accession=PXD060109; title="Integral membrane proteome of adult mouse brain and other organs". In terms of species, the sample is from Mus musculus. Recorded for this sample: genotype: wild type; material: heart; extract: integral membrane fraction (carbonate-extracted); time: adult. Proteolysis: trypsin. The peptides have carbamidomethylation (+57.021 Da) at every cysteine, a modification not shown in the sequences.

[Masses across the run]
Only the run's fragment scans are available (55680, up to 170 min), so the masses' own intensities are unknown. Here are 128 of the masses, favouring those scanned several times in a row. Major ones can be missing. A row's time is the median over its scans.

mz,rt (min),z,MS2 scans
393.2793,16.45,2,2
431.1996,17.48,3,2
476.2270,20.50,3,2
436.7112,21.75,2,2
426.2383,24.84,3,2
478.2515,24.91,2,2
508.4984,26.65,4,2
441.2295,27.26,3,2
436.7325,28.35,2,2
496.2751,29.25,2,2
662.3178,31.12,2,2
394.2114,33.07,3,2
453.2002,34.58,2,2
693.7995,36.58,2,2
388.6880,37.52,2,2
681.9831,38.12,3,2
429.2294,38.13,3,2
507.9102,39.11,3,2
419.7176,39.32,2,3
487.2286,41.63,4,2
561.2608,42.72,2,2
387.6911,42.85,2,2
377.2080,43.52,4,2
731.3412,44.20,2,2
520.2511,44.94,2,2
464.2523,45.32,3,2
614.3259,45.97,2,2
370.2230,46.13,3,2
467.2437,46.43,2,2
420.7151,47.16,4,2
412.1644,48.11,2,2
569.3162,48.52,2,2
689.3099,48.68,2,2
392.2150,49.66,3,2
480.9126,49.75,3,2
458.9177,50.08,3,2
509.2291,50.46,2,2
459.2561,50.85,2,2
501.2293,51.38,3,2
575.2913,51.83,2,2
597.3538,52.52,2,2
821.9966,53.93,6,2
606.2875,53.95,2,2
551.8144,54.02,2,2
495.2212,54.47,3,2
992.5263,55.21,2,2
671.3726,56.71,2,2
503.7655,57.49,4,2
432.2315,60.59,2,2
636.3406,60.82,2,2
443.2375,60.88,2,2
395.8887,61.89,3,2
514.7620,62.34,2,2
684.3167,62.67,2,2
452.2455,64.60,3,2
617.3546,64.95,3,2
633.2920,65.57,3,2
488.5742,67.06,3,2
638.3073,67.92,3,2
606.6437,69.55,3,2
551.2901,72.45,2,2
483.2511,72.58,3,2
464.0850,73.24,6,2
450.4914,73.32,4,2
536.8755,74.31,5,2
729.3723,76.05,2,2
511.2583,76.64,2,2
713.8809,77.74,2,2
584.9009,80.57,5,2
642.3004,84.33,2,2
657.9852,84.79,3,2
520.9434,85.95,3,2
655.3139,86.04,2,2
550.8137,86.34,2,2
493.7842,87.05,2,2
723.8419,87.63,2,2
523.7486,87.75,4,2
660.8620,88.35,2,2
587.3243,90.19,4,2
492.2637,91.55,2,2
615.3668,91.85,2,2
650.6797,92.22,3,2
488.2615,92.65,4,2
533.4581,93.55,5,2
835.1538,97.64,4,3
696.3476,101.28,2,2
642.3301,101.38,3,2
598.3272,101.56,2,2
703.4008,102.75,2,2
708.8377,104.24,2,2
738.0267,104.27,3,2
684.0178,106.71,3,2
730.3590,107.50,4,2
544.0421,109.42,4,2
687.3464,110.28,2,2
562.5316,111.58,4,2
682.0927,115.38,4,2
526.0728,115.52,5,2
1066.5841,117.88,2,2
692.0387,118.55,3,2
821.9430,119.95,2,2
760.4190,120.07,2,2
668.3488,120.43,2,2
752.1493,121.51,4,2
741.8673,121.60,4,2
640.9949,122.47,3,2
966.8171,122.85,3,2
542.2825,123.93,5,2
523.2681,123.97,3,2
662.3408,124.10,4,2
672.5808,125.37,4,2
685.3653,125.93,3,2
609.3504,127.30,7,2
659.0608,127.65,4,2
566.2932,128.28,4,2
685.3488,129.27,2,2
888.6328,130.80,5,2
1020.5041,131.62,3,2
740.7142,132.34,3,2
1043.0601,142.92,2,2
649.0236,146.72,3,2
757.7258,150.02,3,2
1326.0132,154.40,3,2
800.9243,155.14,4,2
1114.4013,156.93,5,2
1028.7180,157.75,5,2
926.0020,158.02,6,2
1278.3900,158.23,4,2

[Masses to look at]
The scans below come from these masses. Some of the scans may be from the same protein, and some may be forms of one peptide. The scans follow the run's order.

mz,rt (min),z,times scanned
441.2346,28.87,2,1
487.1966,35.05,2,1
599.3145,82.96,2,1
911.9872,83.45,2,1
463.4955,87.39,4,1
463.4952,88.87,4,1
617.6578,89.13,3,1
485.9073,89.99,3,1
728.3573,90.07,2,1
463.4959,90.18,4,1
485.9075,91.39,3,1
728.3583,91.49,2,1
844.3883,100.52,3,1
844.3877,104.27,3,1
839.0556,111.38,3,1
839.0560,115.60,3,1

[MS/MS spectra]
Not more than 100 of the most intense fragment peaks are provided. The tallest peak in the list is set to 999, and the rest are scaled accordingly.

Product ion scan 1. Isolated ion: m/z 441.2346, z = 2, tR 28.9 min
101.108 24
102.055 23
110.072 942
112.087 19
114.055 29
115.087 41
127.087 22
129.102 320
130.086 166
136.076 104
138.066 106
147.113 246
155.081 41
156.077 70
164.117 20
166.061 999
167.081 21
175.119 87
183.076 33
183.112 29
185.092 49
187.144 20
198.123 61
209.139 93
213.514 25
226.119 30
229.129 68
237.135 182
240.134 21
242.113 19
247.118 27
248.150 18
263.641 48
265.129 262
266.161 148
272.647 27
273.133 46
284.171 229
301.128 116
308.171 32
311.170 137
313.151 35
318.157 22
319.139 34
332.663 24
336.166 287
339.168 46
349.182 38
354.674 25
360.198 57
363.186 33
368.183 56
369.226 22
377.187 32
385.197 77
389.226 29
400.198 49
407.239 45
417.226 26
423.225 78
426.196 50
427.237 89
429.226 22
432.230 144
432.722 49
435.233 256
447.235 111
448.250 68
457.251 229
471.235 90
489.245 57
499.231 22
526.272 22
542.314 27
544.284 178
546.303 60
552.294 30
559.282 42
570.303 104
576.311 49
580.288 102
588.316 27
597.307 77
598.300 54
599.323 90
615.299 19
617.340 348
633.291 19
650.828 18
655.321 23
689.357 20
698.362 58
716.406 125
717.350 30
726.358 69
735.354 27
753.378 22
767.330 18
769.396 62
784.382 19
Peak identities: 147.113 [y1], 284.171 [y2], 447.235 [y3], 546.303 [y4], 617.340 [y5], 716.406 [y6], 166.061 [b1], 265.129 [b2], 336.166 [b3], 435.233 [b4], 598.300 [b5], 735.354 [b6], 368.183 [b6^2+], 129.102 [y1-18], 130.086 [y1-17], 266.161 [y2-18], 429.226 [y3-18], 247.118 [b2-18], 318.157 [b3-18], 417.226 [b4-18], 580.288 [b5-18], 717.350 [b6-18], 138.066 [a1], 237.135 [a2], 308.171 [a3], 407.239 [a4], 570.303 [a5], 432.230 [parent-18^2+], 432.722 [parent-17^2+], 273.133 [internal YH-28], 301.128 [internal YH], 400.198 [internal VYH], 471.235 [internal AVYH], 101.108 [imm(K)], 110.072 [imm(H)], 136.076 [imm(Y)]
Plausible peptides:
1) [Formyl]-HVAVYHK [very likely, 85%]
From: Carnitine O-palmitoyltransferase 1, muscle isoform (Cpt1b, Q924X2)

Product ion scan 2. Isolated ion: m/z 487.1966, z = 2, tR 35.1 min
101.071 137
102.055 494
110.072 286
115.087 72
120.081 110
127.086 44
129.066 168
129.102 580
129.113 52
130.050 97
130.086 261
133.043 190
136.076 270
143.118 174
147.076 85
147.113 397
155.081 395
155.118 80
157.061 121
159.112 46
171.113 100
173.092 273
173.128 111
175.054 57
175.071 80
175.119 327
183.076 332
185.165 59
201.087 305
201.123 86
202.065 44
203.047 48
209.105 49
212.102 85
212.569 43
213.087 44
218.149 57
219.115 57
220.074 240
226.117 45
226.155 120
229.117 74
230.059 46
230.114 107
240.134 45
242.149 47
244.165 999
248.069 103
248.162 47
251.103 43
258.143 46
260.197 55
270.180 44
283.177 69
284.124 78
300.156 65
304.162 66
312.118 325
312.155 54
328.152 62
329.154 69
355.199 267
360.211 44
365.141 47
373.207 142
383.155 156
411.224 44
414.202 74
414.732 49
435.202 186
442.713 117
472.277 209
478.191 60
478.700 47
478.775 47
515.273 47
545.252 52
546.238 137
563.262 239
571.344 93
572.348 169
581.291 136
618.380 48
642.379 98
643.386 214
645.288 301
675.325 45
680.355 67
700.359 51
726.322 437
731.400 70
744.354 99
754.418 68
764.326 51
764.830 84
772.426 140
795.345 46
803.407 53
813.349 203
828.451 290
Peak identities: 175.119 [y1], 304.162 [y2], 435.202 [y3], 563.262 [y4], 726.322 [y5], 813.349 [y6], 248.069 [b2], 545.252 [y4-18], 546.238 [y4-17], 795.345 [y6-18], 230.059 [b2-18], 133.043 [a1], 220.074 [a2], 478.191 [parent-18^2+], 101.071 [imm(Q)], 102.055 [imm(E)], 129.113 [imm(R)], 136.076 [imm(Y)]
Plausible peptides:
1) CSYQMER [near certain, 99%]
From: Carnitine O-palmitoyltransferase 1, muscle isoform (Cpt1b, Q924X2)

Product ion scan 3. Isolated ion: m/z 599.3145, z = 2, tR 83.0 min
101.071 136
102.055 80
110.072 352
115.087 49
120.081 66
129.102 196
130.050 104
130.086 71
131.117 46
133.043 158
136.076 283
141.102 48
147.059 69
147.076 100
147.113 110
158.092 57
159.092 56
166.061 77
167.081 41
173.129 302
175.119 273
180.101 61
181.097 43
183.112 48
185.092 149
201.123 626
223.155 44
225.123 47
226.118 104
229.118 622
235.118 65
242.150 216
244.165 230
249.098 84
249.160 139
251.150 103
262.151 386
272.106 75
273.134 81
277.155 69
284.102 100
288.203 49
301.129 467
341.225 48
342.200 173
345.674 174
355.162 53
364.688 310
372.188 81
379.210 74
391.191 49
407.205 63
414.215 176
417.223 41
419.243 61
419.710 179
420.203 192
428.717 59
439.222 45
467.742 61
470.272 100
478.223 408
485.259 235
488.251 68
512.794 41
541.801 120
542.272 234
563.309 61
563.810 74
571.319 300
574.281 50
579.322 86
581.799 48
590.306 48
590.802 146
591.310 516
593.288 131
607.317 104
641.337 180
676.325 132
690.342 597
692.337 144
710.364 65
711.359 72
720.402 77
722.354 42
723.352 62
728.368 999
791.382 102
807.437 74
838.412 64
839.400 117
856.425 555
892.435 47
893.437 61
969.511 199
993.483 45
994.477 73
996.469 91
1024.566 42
Peak identities: 175.119 [y1], 262.151 [y2], 391.191 [y3], 478.223 [y4], 591.310 [y5], 728.368 [y6], 364.688 [y6^2+], 856.425 [y7], 428.717 [y7^2+], 969.511 [y8], 485.259 [y8^2+], 541.801 [y9^2+], 229.118 [b2], 342.200 [b3], 607.317 [b5], 720.402 [b6], 807.437 [b7], 158.092 [y1-17], 574.281 [y5-17], 710.364 [y6-18], 838.412 [y7-18], 839.400 [y7-17], 419.710 [y7-18^2+], 420.203 [y7-17^2+], 201.123 [a2], 579.322 [a5], 590.306 [parent-18^2+], 590.802 [parent-17^2+], 223.155 [internal HL-28], 242.150 [internal LQ], 251.150 [internal HL], 379.210 [internal LQH], 101.071 [imm(Q)], 102.055 [imm(E)], 110.072 [imm(H)]
Plausible peptides:
1) DLLQHLSESR [near certain, 99%]
From: Carnitine O-palmitoyltransferase 1, muscle isoform (Cpt1b, Q924X2)

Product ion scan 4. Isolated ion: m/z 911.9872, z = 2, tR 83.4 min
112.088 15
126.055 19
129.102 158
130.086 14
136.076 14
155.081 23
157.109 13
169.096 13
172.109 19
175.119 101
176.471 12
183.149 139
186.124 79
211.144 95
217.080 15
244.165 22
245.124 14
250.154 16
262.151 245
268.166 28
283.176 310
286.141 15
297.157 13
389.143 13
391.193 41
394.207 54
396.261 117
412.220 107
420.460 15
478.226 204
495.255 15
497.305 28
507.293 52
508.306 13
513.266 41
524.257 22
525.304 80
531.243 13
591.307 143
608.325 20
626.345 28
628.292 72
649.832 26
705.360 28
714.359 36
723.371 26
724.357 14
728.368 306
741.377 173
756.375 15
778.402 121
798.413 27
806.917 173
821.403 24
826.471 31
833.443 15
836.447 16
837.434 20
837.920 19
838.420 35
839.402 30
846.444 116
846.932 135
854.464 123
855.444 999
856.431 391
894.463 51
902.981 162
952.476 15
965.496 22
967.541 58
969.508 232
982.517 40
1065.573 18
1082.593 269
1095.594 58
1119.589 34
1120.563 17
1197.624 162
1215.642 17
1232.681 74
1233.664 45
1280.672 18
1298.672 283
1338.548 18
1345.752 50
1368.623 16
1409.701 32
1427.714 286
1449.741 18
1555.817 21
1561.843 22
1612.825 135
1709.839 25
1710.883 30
Against scan 3, this peptide measures about 625.35 Da heavier. Recurring here: that scan's y1, y2, y3, y4, y5, y6, y7 and y8. Shifted by that mass: that scan's b2 to 854.464 (b8 here), b3 to 967.541 (b9 here), b6 to 1345.752 (b12 here).
Peak identities: 175.119 [y1], 262.151 [y2], 391.193 [y3], 478.226 [y4], 591.307 [y5], 728.368 [y6], 856.431 [y7], 969.508 [y8], 1082.593 [y9], 1197.624 [y10], 1298.672 [y11], 649.832 [y11^2+], 1427.714 [y12], 714.359 [y12^2+], 1555.817 [y13], 778.402 [y13^2+], 1612.825 [y14], 806.917 [y14^2+], 855.444 [y15^2+], 211.144 [b2], 268.166 [b3], 396.261 [b4], 525.304 [b5], 626.345 [b6], 741.377 [b7], 854.464 [b8], 967.541 [b9], 1095.594 [b10], 1345.752 [b12], 157.109 [y1-18], 245.124 [y2-17], 838.420 [y7-18], 839.402 [y7-17], 952.476 [y8-17], 1065.573 [y9-17], 1280.672 [y11-18], 1409.701 [y12-18], 705.360 [y12-18^2+], 798.413 [y14-17^2+], 846.444 [y15-18^2+], 846.932 [y15-17^2+], 250.154 [b3-18], 507.293 [b5-18], 723.371 [b7-18], 724.357 [b7-17], 836.447 [b8-18], 837.434 [b8-17], 1215.642 [b11-17], 608.325 [b11-17^2+], 183.149 [a2], 497.305 [a5], 826.471 [a8], 902.981 [parent-18^2+], 155.081 [internal PG], 186.124 [internal GK], 217.080 [internal TD], 283.176 [internal PGK], 412.220 [internal PGKE], 513.266 [internal PGKET], 628.292 [internal PGKETD], 112.088 [imm(R-17)]
Plausible peptides:
1) IPGKETDLLQHLSESR [near certain, 99%]
From: Carnitine O-palmitoyltransferase 1, muscle isoform (Cpt1b, Q924X2)

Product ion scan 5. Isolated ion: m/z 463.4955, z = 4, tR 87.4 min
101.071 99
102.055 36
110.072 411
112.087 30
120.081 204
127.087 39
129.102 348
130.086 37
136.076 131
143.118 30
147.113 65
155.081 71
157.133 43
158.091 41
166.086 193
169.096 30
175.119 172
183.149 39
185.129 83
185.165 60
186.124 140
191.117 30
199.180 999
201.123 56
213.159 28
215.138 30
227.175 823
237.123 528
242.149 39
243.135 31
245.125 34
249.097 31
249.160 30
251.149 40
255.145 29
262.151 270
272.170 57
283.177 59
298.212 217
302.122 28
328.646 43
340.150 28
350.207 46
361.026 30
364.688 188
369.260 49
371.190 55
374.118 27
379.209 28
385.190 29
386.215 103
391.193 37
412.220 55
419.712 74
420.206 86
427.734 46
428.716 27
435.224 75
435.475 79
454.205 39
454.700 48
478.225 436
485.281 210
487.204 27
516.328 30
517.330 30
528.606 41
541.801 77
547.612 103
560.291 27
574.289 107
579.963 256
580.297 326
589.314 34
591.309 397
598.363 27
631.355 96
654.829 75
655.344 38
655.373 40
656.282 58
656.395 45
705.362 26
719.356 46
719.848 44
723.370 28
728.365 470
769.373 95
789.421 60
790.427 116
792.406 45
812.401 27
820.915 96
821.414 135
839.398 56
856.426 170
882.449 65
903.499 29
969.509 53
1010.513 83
Against scan 4, this peptide measures about 27.99 Da heavier. The peaks in common include that scan's y1, y2, y3, y4, y5, y6, y7 and y8. Moved by the same mass, divided by the ion's charge: that scan's b7 to 769.373, b8 to 882.449, y13^2+ to 792.406, y14^2+ to 820.915.
Peak identities: 175.119 [y1], 262.151 [y2], 391.193 [y3], 478.225 [y4], 591.309 [y5], 728.365 [y6], 364.688 [y6^2+], 856.426 [y7], 428.716 [y7^2+], 969.509 [y8], 541.801 [y9^2+], 792.406 [y13^2+], 528.606 [y13^3+], 820.915 [y14^2+], 547.612 [y14^3+], 579.963 [y15^3+], 435.224 [y15^4+], 769.373 [b7], 385.190 [b7^2+], 882.449 [b8], 158.091 [y1-17], 245.125 [y2-17], 839.398 [y7-17], 419.712 [y7-18^2+], 420.206 [y7-17^2+], 654.829 [y11-18^2+], 719.356 [y12-18^2+], 719.848 [y12-17^2+], 812.401 [y14-17^2+], 183.149 [a2], 283.177 [internal PGK], 374.118 [internal ET[Formyl]D], 379.209 [internal LQH], 412.220 [internal PGKE], 487.204 [internal ET[Formyl]DL], 101.071 [imm(Q)], 102.055 [imm(E)], 110.072 [imm(H)], 112.087 [imm(R-17)], 435.475 [y15^4+ M+1], 580.297 [y15^3+ M+1], 821.414 [y14^2+ M+1]
Plausible peptides:
1) IPGKET[Formyl]DLLQHLSESR [toss-up, 55%]
2) [Formyl]-IPGKETDLLQHLSESR [long shot, 15%]
3) IPGK[Formyl]ETDLLQHLSESR [long shot, 15%]
These differ only in where the modification sits.
From: Carnitine O-palmitoyltransferase 1, muscle isoform (Cpt1b, Q924X2)

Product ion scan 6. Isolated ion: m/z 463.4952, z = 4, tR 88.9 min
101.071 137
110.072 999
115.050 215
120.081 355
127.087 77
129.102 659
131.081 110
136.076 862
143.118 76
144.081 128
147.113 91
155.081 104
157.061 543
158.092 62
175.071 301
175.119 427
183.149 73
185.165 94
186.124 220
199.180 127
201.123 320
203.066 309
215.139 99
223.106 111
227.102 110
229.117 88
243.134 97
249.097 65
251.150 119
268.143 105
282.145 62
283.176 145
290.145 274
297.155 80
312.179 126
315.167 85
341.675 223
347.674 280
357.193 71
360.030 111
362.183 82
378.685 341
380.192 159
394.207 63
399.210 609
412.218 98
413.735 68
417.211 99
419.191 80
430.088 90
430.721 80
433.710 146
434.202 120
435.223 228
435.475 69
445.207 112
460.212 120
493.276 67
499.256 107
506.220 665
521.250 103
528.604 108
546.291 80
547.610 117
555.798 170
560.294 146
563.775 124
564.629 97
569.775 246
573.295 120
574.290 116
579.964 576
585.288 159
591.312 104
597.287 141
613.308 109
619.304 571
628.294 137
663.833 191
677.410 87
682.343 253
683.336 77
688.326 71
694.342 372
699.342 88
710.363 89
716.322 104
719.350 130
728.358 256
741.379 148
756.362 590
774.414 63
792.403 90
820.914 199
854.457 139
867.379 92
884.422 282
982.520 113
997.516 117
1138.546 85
Against scan 4, the neutral mass is about 27.99 Da heavier. Recurring here: scan 4's b7, b8 and y1. Shifted by that mass: that scan's y2 to 290.145, y3 to 419.191, y4 to 506.220, y5 to 619.304, y6 to 756.362.
Peak identities: 175.119 [y1], 290.145 [y2], 419.191 [y3], 506.220 [y4], 619.304 [y5], 756.362 [y6], 378.685 [y6^2+], 884.422 [y7], 997.516 [y8], 499.256 [y8^2+], 555.798 [y9^2+], 613.308 [y10^2+], 663.833 [y11^2+], 728.358 [y12^2+], 792.403 [y13^2+], 528.604 [y13^3+], 820.914 [y14^2+], 547.610 [y14^3+], 579.964 [y15^3+], 435.223 [y15^4+], 741.379 [b7], 854.457 [b8], 158.092 [y1-17], 433.710 [y7-18^2+], 434.202 [y7-17^2+], 719.350 [y12-18^2+], 362.183 [b7-18^2+], 183.149 [a2], 283.176 [internal PGK], 297.155 [internal GKE-18], 315.167 [internal GKE], 412.218 [internal PGKE], 628.294 [internal PGKETD], 101.071 [imm(Q)], 110.072 [imm(H)], 435.475 [y15^4+ M+1]
Plausible peptides:
1) IPGKETDLLQHLSES[Formyl]R [very likely, 90%]
From: Carnitine O-palmitoyltransferase 1, muscle isoform (Cpt1b, Q924X2)

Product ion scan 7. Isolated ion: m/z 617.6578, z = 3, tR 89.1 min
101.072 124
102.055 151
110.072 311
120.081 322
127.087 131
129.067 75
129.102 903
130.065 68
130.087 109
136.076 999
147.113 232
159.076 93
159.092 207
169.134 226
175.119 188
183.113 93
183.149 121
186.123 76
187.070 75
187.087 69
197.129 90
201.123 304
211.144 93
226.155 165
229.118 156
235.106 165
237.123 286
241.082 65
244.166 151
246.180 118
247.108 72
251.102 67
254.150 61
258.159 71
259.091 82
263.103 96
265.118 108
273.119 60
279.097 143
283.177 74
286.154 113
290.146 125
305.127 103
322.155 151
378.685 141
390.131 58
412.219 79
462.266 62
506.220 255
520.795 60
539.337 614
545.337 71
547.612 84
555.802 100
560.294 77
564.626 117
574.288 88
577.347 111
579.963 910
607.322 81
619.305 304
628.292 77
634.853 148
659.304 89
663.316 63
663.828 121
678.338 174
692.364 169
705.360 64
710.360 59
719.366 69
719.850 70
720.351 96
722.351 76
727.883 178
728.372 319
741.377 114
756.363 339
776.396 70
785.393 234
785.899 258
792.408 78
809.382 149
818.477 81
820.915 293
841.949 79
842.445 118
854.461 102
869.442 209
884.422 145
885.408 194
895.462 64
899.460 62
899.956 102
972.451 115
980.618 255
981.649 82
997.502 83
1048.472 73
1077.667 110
The same neutral mass as scan 6, at another charge and at about the same time. Recurring here: that scan's y6^2+, y7, y8, y9^2+, y13^2+, y14^2+, y14^3+ and y15^3+.
Peak identities: 175.119 [y1], 290.146 [y2], 506.220 [y4], 619.305 [y5], 756.363 [y6], 378.685 [y6^2+], 884.422 [y7], 997.502 [y8], 555.802 [y9^2+], 792.408 [y13^2+], 820.915 [y14^2+], 547.612 [y14^3+], 869.442 [y15^2+], 579.963 [y15^3+], 211.144 [b2], 741.377 [b7], 854.461 [b8], 273.119 [y2-17], 719.850 [y12-17^2+], 254.150 [b5-18^2+], 183.149 [a2], 283.177 [internal PGK], 412.219 [internal PGKE], 628.292 [internal PGKETD], 101.072 [imm(Q)], 102.055 [imm(E)], 110.072 [imm(H)], 720.351 [y12-17^2+ M+1]
Plausible peptides:
1) IPGKETDLLQHLSES[Formyl]R [very likely, 90%]
From: Carnitine O-palmitoyltransferase 1, muscle isoform (Cpt1b, Q924X2)

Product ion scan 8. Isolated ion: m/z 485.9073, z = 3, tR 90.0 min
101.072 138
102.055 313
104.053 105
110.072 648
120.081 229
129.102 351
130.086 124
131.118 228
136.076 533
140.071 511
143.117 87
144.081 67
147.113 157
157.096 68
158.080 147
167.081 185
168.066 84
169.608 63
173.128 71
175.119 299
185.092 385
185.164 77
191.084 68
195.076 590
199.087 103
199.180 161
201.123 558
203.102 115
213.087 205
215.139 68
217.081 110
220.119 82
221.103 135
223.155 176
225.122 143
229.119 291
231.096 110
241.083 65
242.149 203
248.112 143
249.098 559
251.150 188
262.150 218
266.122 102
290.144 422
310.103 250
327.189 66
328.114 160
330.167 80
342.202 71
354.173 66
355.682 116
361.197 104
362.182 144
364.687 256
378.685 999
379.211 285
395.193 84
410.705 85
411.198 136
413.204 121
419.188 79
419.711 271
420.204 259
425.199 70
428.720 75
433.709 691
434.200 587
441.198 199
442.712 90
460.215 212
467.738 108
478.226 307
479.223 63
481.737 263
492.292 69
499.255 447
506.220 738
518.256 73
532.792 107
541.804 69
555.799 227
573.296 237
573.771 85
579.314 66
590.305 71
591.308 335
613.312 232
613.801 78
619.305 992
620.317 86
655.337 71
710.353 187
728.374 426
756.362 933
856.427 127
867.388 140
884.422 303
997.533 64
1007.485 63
Compared with scan 7, this peptide measures about 395.25 Da lighter. Shared peaks include scan 7's y1, y2, y4, y5, y6, y6^2+, y7 and y9^2+.
Peak identities: 175.119 [y1], 290.144 [y2], 419.188 [y3], 506.220 [y4], 619.305 [y5], 756.362 [y6], 378.685 [y6^2+], 884.422 [y7], 442.712 [y7^2+], 499.255 [y8^2+], 555.799 [y9^2+], 613.312 [y10^2+], 231.096 [b2], 867.388 [y7-17], 433.709 [y7-18^2+], 434.200 [y7-17^2+], 213.087 [b2-18], 328.114 [b3-18], 441.198 [b4-18], 102.055 [a1], 203.102 [a2], 173.128 [internal LS-28], 201.123 [internal LS], 217.081 [internal TD], 223.155 [internal HL-28], 229.119 [internal DL], 242.149 [internal LQ], 251.150 [internal HL], 266.122 [internal QH], 330.167 [internal TDL], 342.202 [internal DLL], 379.211 [internal LQH], 492.292 [internal LLQH], 101.072 [imm(Q)], 110.072 [imm(H)]
Plausible peptides:
1) ETDLLQHLSES[Formyl]R [very likely, 85%]
From: Carnitine O-palmitoyltransferase 1, muscle isoform (Cpt1b, Q924X2)

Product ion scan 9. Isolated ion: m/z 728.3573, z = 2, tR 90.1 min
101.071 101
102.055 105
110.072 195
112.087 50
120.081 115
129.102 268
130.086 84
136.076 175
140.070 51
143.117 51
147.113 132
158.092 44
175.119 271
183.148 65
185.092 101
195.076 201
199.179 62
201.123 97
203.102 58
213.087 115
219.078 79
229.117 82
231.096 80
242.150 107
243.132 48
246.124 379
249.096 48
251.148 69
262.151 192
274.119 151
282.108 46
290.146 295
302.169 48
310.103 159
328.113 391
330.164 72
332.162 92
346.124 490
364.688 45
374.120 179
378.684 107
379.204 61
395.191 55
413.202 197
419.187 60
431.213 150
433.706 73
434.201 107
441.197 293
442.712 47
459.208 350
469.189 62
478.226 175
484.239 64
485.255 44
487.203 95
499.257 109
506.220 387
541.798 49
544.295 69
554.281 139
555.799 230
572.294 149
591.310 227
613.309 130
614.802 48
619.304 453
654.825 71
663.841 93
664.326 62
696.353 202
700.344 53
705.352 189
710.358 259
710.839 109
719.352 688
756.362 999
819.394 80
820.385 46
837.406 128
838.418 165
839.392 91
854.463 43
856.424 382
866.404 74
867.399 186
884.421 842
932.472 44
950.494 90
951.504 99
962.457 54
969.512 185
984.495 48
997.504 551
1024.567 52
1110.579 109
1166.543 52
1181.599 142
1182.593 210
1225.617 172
The same neutral mass as scan 8, at another charge and at about the same time. The peaks in common include scan 8's y5, y6, y6^2+, y7, y7^2+, y8^2+, y9^2+ and y10^2+.
Peak identities: 175.119 [y1], 290.146 [y2], 419.187 [y3], 506.220 [y4], 619.304 [y5], 756.362 [y6], 378.684 [y6^2+], 884.421 [y7], 442.712 [y7^2+], 997.504 [y8], 499.257 [y8^2+], 1110.579 [y9], 555.799 [y9^2+], 1225.617 [y10], 613.309 [y10^2+], 663.841 [y11^2+], 231.096 [b2], 346.124 [b3], 459.208 [b4], 572.294 [b5], 700.344 [b6], 837.406 [b7], 950.494 [b8], 158.092 [y1-17], 866.404 [y7-18], 867.399 [y7-17], 433.706 [y7-18^2+], 434.201 [y7-17^2+], 654.825 [y11-18^2+], 213.087 [b2-18], 328.113 [b3-18], 441.197 [b4-18], 554.281 [b5-18], 819.394 [b7-18], 820.385 [b7-17], 932.472 [b8-18], 102.055 [a1], 203.102 [a2], 431.213 [a4], 544.295 [a5], 719.352 [parent-18^2+], 201.123 [internal LS], 229.117 [internal DL], 242.150 [internal LQ], 251.148 [internal HL], 330.164 [internal TDL], 101.071 [imm(Q)], 110.072 [imm(H)], 112.087 [imm(R-17)], 951.504 [b8 M+1]
Plausible peptides:
1) ETDLLQHLSES[Formyl]R [likely, 80%]
2) ETDLLQHLS[Formyl]ESR [long shot, 10%]
These differ only in where the modification sits.
From: Carnitine O-palmitoyltransferase 1, muscle isoform (Cpt1b, Q924X2)

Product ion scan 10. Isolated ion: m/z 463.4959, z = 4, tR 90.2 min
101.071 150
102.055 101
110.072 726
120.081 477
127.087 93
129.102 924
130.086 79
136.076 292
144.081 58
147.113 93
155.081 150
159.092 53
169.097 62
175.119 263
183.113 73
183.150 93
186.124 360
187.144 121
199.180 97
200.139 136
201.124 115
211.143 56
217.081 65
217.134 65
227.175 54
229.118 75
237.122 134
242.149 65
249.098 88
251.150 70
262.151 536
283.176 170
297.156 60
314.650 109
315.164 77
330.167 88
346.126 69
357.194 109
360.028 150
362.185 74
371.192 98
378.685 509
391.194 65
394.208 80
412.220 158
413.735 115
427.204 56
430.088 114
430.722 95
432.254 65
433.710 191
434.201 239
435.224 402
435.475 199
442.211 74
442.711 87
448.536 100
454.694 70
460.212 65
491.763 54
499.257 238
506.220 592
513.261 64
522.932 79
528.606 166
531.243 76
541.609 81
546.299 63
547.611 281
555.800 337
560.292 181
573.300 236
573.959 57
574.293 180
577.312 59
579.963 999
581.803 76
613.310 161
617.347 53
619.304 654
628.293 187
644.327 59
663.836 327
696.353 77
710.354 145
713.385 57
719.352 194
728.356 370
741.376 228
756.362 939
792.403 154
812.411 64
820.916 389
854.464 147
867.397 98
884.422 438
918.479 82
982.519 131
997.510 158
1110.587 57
Same precursor as scan 6. A modification may sit on another residue here, which would move the fragments between the two sites. Recurring here: scan 6's y11^2+, y12^2+, y13^2+, y13^3+, y14^2+, y14^3+, y15^3+ and y15^4+.
Peak identities: 175.119 [y1], 262.151 [y2], 391.194 [y3], 506.220 [y4], 619.304 [y5], 756.362 [y6], 378.685 [y6^2+], 884.422 [y7], 442.711 [y7^2+], 997.510 [y8], 499.257 [y8^2+], 1110.587 [y9], 555.800 [y9^2+], 613.310 [y10^2+], 663.836 [y11^2+], 728.356 [y12^2+], 792.403 [y13^2+], 528.606 [y13^3+], 820.916 [y14^2+], 547.611 [y14^3+], 579.963 [y15^3+], 435.224 [y15^4+], 211.143 [b2], 741.376 [b7], 371.192 [b7^2+], 854.464 [b8], 867.397 [y7-17], 433.710 [y7-18^2+], 434.201 [y7-17^2+], 719.352 [y12-18^2+], 362.185 [b7-18^2+], 183.150 [a2], 713.385 [a7], 127.087 [internal PG-28], 155.081 [internal PG], 186.124 [internal GK], 199.180 [internal LL-28], 201.124 [internal DL-28], 217.081 [internal TD], 227.175 [internal LL], 229.118 [internal DL], 242.149 [internal LQ], 251.150 [internal HL], 283.176 [internal PGK], 297.156 [internal GKE-18], 315.164 [internal GKE], 330.167 [internal TDL], 346.126 [internal ETD], 412.220 [internal PGKE], 628.293 [internal PGKETD], 101.071 [imm(Q)], 102.055 [imm(E)], 110.072 [imm(H)], 435.475 [y15^4+ M+1]
Plausible peptides:
1) IPGKETDLLQHLS[Formyl]ESR [very likely, 90%]
From: Carnitine O-palmitoyltransferase 1, muscle isoform (Cpt1b, Q924X2)

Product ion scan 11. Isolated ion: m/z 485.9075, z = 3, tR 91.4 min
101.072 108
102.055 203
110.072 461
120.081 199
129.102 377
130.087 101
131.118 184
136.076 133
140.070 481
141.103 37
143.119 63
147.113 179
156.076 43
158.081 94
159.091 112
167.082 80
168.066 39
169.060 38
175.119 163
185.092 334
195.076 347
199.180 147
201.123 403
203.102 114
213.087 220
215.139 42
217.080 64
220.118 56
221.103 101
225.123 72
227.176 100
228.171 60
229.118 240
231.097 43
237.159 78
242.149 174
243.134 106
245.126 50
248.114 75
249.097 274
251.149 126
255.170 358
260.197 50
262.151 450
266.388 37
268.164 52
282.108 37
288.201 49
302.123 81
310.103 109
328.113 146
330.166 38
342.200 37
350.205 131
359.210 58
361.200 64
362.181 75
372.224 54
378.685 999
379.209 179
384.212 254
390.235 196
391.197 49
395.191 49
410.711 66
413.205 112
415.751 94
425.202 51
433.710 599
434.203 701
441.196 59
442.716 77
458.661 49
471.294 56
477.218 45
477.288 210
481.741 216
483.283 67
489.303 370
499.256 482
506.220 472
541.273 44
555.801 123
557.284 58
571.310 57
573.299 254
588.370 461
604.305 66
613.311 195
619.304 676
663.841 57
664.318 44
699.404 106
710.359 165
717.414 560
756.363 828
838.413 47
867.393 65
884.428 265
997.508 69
The same precursor as scan 8. A modification may sit on another residue here, which would move the fragments between the two sites. The peaks in common include that scan's y5, y6, y6^2+, y7, y7^2+, y8^2+, y9^2+ and y10^2+.
Peak identities: 175.119 [y1], 262.151 [y2], 391.197 [y3], 506.220 [y4], 619.304 [y5], 756.363 [y6], 378.685 [y6^2+], 884.428 [y7], 442.716 [y7^2+], 997.508 [y8], 499.256 [y8^2+], 555.801 [y9^2+], 613.311 [y10^2+], 663.841 [y11^2+], 231.097 [b2], 245.126 [y2-17], 867.393 [y7-17], 433.710 [y7-18^2+], 434.203 [y7-17^2+], 604.305 [y10-18^2+], 213.087 [b2-18], 328.113 [b3-18], 441.196 [b4-18], 102.055 [a1], 203.102 [a2], 199.180 [internal LL-28], 201.123 [internal DL-28], 217.080 [internal TD], 227.176 [internal LL], 229.118 [internal DL], 242.149 [internal LQ], 251.149 [internal HL], 330.166 [internal TDL], 342.200 [internal DLL], 379.209 [internal LQH], 101.072 [imm(Q)], 110.072 [imm(H)]
Plausible peptides:
1) ETDLLQHLS[Formyl]ESR [very likely, 90%]
From: Carnitine O-palmitoyltransferase 1, muscle isoform (Cpt1b, Q924X2)

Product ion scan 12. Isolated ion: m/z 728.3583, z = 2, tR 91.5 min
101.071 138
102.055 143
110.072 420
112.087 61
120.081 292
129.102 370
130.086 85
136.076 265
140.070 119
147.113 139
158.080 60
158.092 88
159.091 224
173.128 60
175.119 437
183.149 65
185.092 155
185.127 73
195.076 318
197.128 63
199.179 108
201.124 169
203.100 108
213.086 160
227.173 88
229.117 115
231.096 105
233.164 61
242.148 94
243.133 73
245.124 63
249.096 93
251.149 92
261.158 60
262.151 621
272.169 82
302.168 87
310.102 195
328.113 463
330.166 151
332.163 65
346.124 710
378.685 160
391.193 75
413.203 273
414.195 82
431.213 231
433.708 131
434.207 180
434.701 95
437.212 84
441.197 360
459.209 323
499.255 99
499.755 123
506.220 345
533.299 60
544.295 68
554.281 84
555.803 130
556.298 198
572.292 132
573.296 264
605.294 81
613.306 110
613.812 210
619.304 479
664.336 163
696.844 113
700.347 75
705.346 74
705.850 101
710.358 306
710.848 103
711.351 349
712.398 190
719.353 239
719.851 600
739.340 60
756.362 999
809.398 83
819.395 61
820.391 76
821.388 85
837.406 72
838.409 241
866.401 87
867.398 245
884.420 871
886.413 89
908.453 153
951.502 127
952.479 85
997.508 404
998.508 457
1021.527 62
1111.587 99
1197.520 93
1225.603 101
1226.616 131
The same neutral mass as scan 11, in a different charge state and at about the same time. The peaks in common include that scan's y5, y6, y6^2+, y7, y8, y8^2+, y9^2+ and y10^2+.
Peak identities: 175.119 [y1], 262.151 [y2], 391.193 [y3], 506.220 [y4], 619.304 [y5], 756.362 [y6], 378.685 [y6^2+], 884.420 [y7], 997.508 [y8], 499.255 [y8^2+], 555.803 [y9^2+], 613.306 [y10^2+], 231.096 [b2], 346.124 [b3], 459.209 [b4], 572.292 [b5], 700.347 [b6], 837.406 [b7], 158.092 [y1-17], 245.124 [y2-17], 739.340 [y6-17], 867.398 [y7-17], 433.708 [y7-18^2+], 213.086 [b2-18], 328.113 [b3-18], 441.197 [b4-18], 554.281 [b5-18], 819.395 [b7-18], 102.055 [a1], 203.100 [a2], 431.213 [a4], 544.295 [a5], 719.353 [parent-18^2+], 199.179 [internal LL-28], 201.124 [internal DL-28], 227.173 [internal LL], 229.117 [internal DL], 242.148 [internal LQ], 251.149 [internal HL], 330.166 [internal TDL], 101.071 [imm(Q)], 110.072 [imm(H)], 112.087 [imm(R-17)], 499.755 [y8^2+ M+1], 998.508 [y8 M+1]
Plausible peptides:
1) ETDLLQHLS[Formyl]ESR [very likely, 90%]
From: Carnitine O-palmitoyltransferase 1, muscle isoform (Cpt1b, Q924X2)

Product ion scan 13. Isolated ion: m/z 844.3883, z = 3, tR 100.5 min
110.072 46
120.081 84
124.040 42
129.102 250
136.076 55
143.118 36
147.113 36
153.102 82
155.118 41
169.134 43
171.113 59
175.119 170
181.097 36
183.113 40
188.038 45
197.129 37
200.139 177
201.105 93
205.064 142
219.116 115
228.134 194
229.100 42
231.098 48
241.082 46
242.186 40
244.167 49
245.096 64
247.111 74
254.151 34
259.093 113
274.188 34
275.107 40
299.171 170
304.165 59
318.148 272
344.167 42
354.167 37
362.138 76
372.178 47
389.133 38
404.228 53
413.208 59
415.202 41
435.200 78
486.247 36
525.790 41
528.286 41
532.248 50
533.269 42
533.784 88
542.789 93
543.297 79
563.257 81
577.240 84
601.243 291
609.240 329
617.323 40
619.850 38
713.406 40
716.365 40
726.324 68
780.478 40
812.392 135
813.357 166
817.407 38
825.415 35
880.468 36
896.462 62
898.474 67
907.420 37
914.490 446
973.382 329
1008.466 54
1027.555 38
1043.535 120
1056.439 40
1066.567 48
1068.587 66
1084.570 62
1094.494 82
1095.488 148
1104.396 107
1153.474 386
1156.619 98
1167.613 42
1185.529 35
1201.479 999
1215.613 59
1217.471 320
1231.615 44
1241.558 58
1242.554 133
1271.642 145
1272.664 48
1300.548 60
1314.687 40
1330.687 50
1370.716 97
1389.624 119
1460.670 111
Against scan 2, the neutral mass is about 1557.76 Da heavier. Recurring here: scan 2's y1, y2, y3, y4, y5 and y6.
Peak identities: 175.119 [y1], 304.165 [y2], 435.200 [y3], 563.257 [y4], 726.324 [y5], 813.357 [y6], 973.382 [y7], 1201.479 [y9], 601.243 [y9^2+], 1300.548 [y10], 259.093 [b2], 372.178 [b3], 1027.555 [b9], 1084.570 [b10], 542.789 [b10^2+], 1231.615 [b11], 1330.687 [b12], 241.082 [b2-18], 354.167 [b3-18], 825.415 [b7-18], 413.208 [b7-18^2+], 896.462 [b8-18], 1066.567 [b10-18], 533.784 [b10-18^2+], 1167.613 [b11-64], 231.098 [a2], 318.148 [internal VM[Oxidation]A], 344.167 [internal PVM[Oxidation]], 389.133 [internal PMC], 415.202 [internal PVM[Oxidation]A], 528.286 [internal PVM[Oxidation]AL], 136.076 [imm(Y)]
Plausible peptides:
1) EEIKPVM[Oxidation]ALGM[Oxidation]VPMCSYQMER [very likely, 90%]
2) EEIKPVM[Oxidation]ALGMVPM[Oxidation]CSYQMER [long shot, 5%]
These differ only in where the modification sits.
From: Carnitine O-palmitoyltransferase 1, muscle isoform (Cpt1b, Q924X2)
Apparently also in the isolation window: NIAFFSTNCVEGTAR/2 at m/z 843.90, with 228.134 [b2], 299.171 [b3], 404.228 [y4], 533.269 [y5], 1094.494 [y10], 1241.558 [y11]

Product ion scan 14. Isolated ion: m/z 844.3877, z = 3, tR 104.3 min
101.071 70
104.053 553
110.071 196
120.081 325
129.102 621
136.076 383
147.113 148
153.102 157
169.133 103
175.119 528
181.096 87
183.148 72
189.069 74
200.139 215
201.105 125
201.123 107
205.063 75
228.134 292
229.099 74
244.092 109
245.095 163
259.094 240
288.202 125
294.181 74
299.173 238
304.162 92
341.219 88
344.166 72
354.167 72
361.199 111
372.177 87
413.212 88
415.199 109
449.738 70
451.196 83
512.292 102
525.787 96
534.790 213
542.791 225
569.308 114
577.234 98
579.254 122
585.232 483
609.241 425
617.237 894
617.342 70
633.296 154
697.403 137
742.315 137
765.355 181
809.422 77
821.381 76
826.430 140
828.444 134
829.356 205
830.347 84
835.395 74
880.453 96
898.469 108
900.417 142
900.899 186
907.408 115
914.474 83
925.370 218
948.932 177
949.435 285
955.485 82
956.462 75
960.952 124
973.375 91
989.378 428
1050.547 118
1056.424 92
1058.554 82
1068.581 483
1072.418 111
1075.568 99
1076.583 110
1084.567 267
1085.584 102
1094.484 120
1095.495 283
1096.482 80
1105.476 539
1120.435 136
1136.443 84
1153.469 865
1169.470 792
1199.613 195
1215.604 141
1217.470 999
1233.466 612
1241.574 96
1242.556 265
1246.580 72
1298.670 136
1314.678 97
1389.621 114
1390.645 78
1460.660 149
The same precursor as scan 13, but 4 min later. A modification may sit on another residue here, which would move the fragments between the two sites. Recurring here: that scan's b2, b3, y1 and y2.
Peak identities: 175.119 [y1], 304.162 [y2], 451.196 [y3], 579.254 [y4], 742.315 [y5], 829.356 [y6], 989.378 [y7], 1217.470 [y9], 609.241 [y9^2+], 259.094 [b2], 372.177 [b3], 898.469 [b8], 449.738 [b8^2+], 1068.581 [b10], 534.790 [b10^2+], 1215.604 [b11], 1314.678 [b12], 765.355 [y6-64], 1056.424 [y8-64], 1153.469 [y9-64], 354.167 [b3-18], 809.422 [b7-18], 880.453 [b8-18], 525.787 [b10-18^2+], 512.292 [internal PVMAL], 569.308 [internal PVMALG], 101.071 [imm(Q)], 104.053 [imm(M)], 136.076 [imm(Y)]
Plausible peptides:
1) EEIKPVMALGM[Oxidation]VPMCSYQM[Oxidation]ER [likely, 75%]
2) EEIKPVMALGMVPM[Oxidation]CSYQM[Oxidation]ER [long shot, 20%]
These differ only in where the modification sits.
From: Carnitine O-palmitoyltransferase 1, muscle isoform (Cpt1b, Q924X2)

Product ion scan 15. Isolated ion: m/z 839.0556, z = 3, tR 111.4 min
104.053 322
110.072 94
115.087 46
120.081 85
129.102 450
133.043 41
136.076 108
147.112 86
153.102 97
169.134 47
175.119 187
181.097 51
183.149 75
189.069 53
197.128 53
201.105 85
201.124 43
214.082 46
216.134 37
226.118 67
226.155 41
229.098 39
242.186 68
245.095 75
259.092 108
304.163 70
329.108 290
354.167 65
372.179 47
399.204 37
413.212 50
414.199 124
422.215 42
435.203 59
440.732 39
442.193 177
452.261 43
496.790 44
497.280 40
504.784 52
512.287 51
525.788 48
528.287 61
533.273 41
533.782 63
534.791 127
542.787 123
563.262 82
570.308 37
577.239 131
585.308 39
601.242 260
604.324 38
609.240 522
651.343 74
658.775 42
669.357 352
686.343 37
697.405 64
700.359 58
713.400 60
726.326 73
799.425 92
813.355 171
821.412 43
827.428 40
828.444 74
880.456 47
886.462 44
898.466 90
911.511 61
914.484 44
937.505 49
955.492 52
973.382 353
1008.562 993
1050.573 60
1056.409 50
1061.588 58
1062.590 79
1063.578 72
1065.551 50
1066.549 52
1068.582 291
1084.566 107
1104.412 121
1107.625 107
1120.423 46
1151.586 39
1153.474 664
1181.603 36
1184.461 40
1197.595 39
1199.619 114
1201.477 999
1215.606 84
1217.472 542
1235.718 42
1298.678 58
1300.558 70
Compared with scan 13, this peptide measures about 16.00 Da lighter. The peaks in common include scan 13's b3, y1, y2, y3, y4, y5, y6 and y7. Moved by the same mass, divided by the ion's charge: scan 13's b10 to 1068.582, b10^2+ to 534.791.
Peak identities: 175.119 [y1], 304.163 [y2], 435.203 [y3], 563.262 [y4], 726.326 [y5], 813.355 [y6], 973.382 [y7], 1120.423 [y8], 1217.472 [y9], 609.240 [y9^2+], 658.775 [y10^2+], 259.092 [b2], 372.179 [b3], 827.428 [b7], 898.466 [b8], 1068.582 [b10], 534.791 [b10^2+], 1199.619 [b11], 1298.678 [b12], 1153.474 [y9-64], 577.239 [y9-64^2+], 354.167 [b3-18], 880.456 [b8-18], 440.732 [b8-18^2+], 497.280 [b9-18^2+], 1050.573 [b10-18], 525.788 [b10-18^2+], 1181.603 [b11-18], 399.204 [internal PVMA], 512.287 [internal PVMAL], 104.053 [imm(M)], 133.043 [imm(C(cam))], 136.076 [imm(Y)]
Plausible peptides:
1) EEIKPVMALGMVPM[Oxidation]CSYQMER [very likely, 90%]
2) EEIKPVMALGM[Oxidation]VPMCSYQMER [long shot, 5%]
These differ only in where the modification sits.
From: Carnitine O-palmitoyltransferase 1, muscle isoform (Cpt1b, Q924X2)

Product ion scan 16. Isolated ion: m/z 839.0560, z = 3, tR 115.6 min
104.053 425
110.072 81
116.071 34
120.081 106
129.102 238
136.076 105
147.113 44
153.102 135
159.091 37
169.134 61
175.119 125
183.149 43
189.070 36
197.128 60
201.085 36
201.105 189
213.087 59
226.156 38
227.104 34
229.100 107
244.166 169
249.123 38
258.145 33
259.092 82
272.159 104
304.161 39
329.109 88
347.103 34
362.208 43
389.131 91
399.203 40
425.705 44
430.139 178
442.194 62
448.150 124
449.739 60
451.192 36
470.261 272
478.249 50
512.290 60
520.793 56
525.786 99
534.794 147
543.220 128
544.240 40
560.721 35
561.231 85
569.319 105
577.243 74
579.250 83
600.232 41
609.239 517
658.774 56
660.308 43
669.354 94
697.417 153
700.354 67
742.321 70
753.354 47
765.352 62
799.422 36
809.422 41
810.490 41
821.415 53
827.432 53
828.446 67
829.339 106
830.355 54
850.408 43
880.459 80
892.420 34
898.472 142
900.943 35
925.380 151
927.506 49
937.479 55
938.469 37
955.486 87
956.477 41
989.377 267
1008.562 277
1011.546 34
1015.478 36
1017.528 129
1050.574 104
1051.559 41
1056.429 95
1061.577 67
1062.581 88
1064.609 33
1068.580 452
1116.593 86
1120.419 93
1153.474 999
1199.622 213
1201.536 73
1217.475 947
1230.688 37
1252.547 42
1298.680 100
Same precursor as scan 15, but 4 min later. A modification may sit on another residue here, which would move the fragments between the two sites. The peaks in common include scan 15's b11, b12, y1, y2, y8, y9, y9^2+ and y10^2+.
Peak identities: 175.119 [y1], 304.161 [y2], 451.192 [y3], 579.250 [y4], 742.321 [y5], 829.339 [y6], 989.377 [y7], 1120.419 [y8], 560.721 [y8^2+], 1217.475 [y9], 609.239 [y9^2+], 658.774 [y10^2+], 259.092 [b2], 827.432 [b7], 898.472 [b8], 449.739 [b8^2+], 1011.546 [b9], 1068.580 [b10], 534.794 [b10^2+], 1199.622 [b11], 1298.680 [b12], 765.352 [y6-64], 925.380 [y7-64], 1056.429 [y8-64], 1153.474 [y9-64], 577.243 [y9-64^2+], 600.232 [y9-18^2+], 1252.547 [y10-64], 809.422 [b7-18], 880.459 [b8-18], 1050.574 [b10-18], 1051.559 [b10-17], 525.786 [b10-18^2+], 169.134 [internal PV-28], 189.070 [internal GM], 197.128 [internal PV], 201.105 [internal PM-28], 226.156 [internal KP], 229.100 [internal PM], 389.131 [internal PMC], 399.203 [internal PVMA], 512.290 [internal PVMAL], 104.053 [imm(M)], 136.076 [imm(Y)]
Plausible peptides:
1) EEIKPVMALGMVPMCSYQM[Oxidation]ER [near certain, 99%]
From: Carnitine O-palmitoyltransferase 1, muscle isoform (Cpt1b, Q924X2)

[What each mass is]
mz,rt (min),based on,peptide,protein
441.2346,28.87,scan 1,[Formyl]-HVAVYHK,Cpt1b
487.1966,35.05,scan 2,CSYQMER,Cpt1b
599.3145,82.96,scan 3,DLLQHLSESR,Cpt1b
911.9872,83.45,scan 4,IPGKETDLLQHLSESR,Cpt1b
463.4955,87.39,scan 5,IPGKET[Formyl]DLLQHLSESR (site uncertain),Cpt1b
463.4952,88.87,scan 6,IPGKETDLLQHLSES[Formyl]R,Cpt1b
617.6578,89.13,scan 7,IPGKETDLLQHLSES[Formyl]R,Cpt1b
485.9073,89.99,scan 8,ETDLLQHLSES[Formyl]R,Cpt1b
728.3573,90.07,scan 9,ETDLLQHLSES[Formyl]R (site uncertain),Cpt1b
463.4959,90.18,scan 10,IPGKETDLLQHLS[Formyl]ESR,Cpt1b
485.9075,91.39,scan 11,ETDLLQHLS[Formyl]ESR,Cpt1b
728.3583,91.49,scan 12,ETDLLQHLS[Formyl]ESR,Cpt1b
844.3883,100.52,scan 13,EEIKPVM[Oxidation]ALGM[Oxidation]VPMCSYQMER (site uncertain),Cpt1b
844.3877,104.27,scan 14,EEIKPVMALGM[Oxidation]VPMCSYQM[Oxidation]ER (site uncertain),Cpt1b
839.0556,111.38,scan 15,EEIKPVMALGMVPM[Oxidation]CSYQMER (site uncertain),Cpt1b
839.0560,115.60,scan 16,EEIKPVMALGMVPMCSYQM[Oxidation]ER,Cpt1b

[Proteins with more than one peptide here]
- Scans 1, 2, 3, 4, 5, 6, 7, 8, 9, 10, 11, 12, 13, 14, 15 and 16: 6 peptides of Carnitine O-palmitoyltransferase 1, muscle isoform (Cpt1b, Q924X2). These scans cover residues 291-311 and 318-340 of its 772 residues.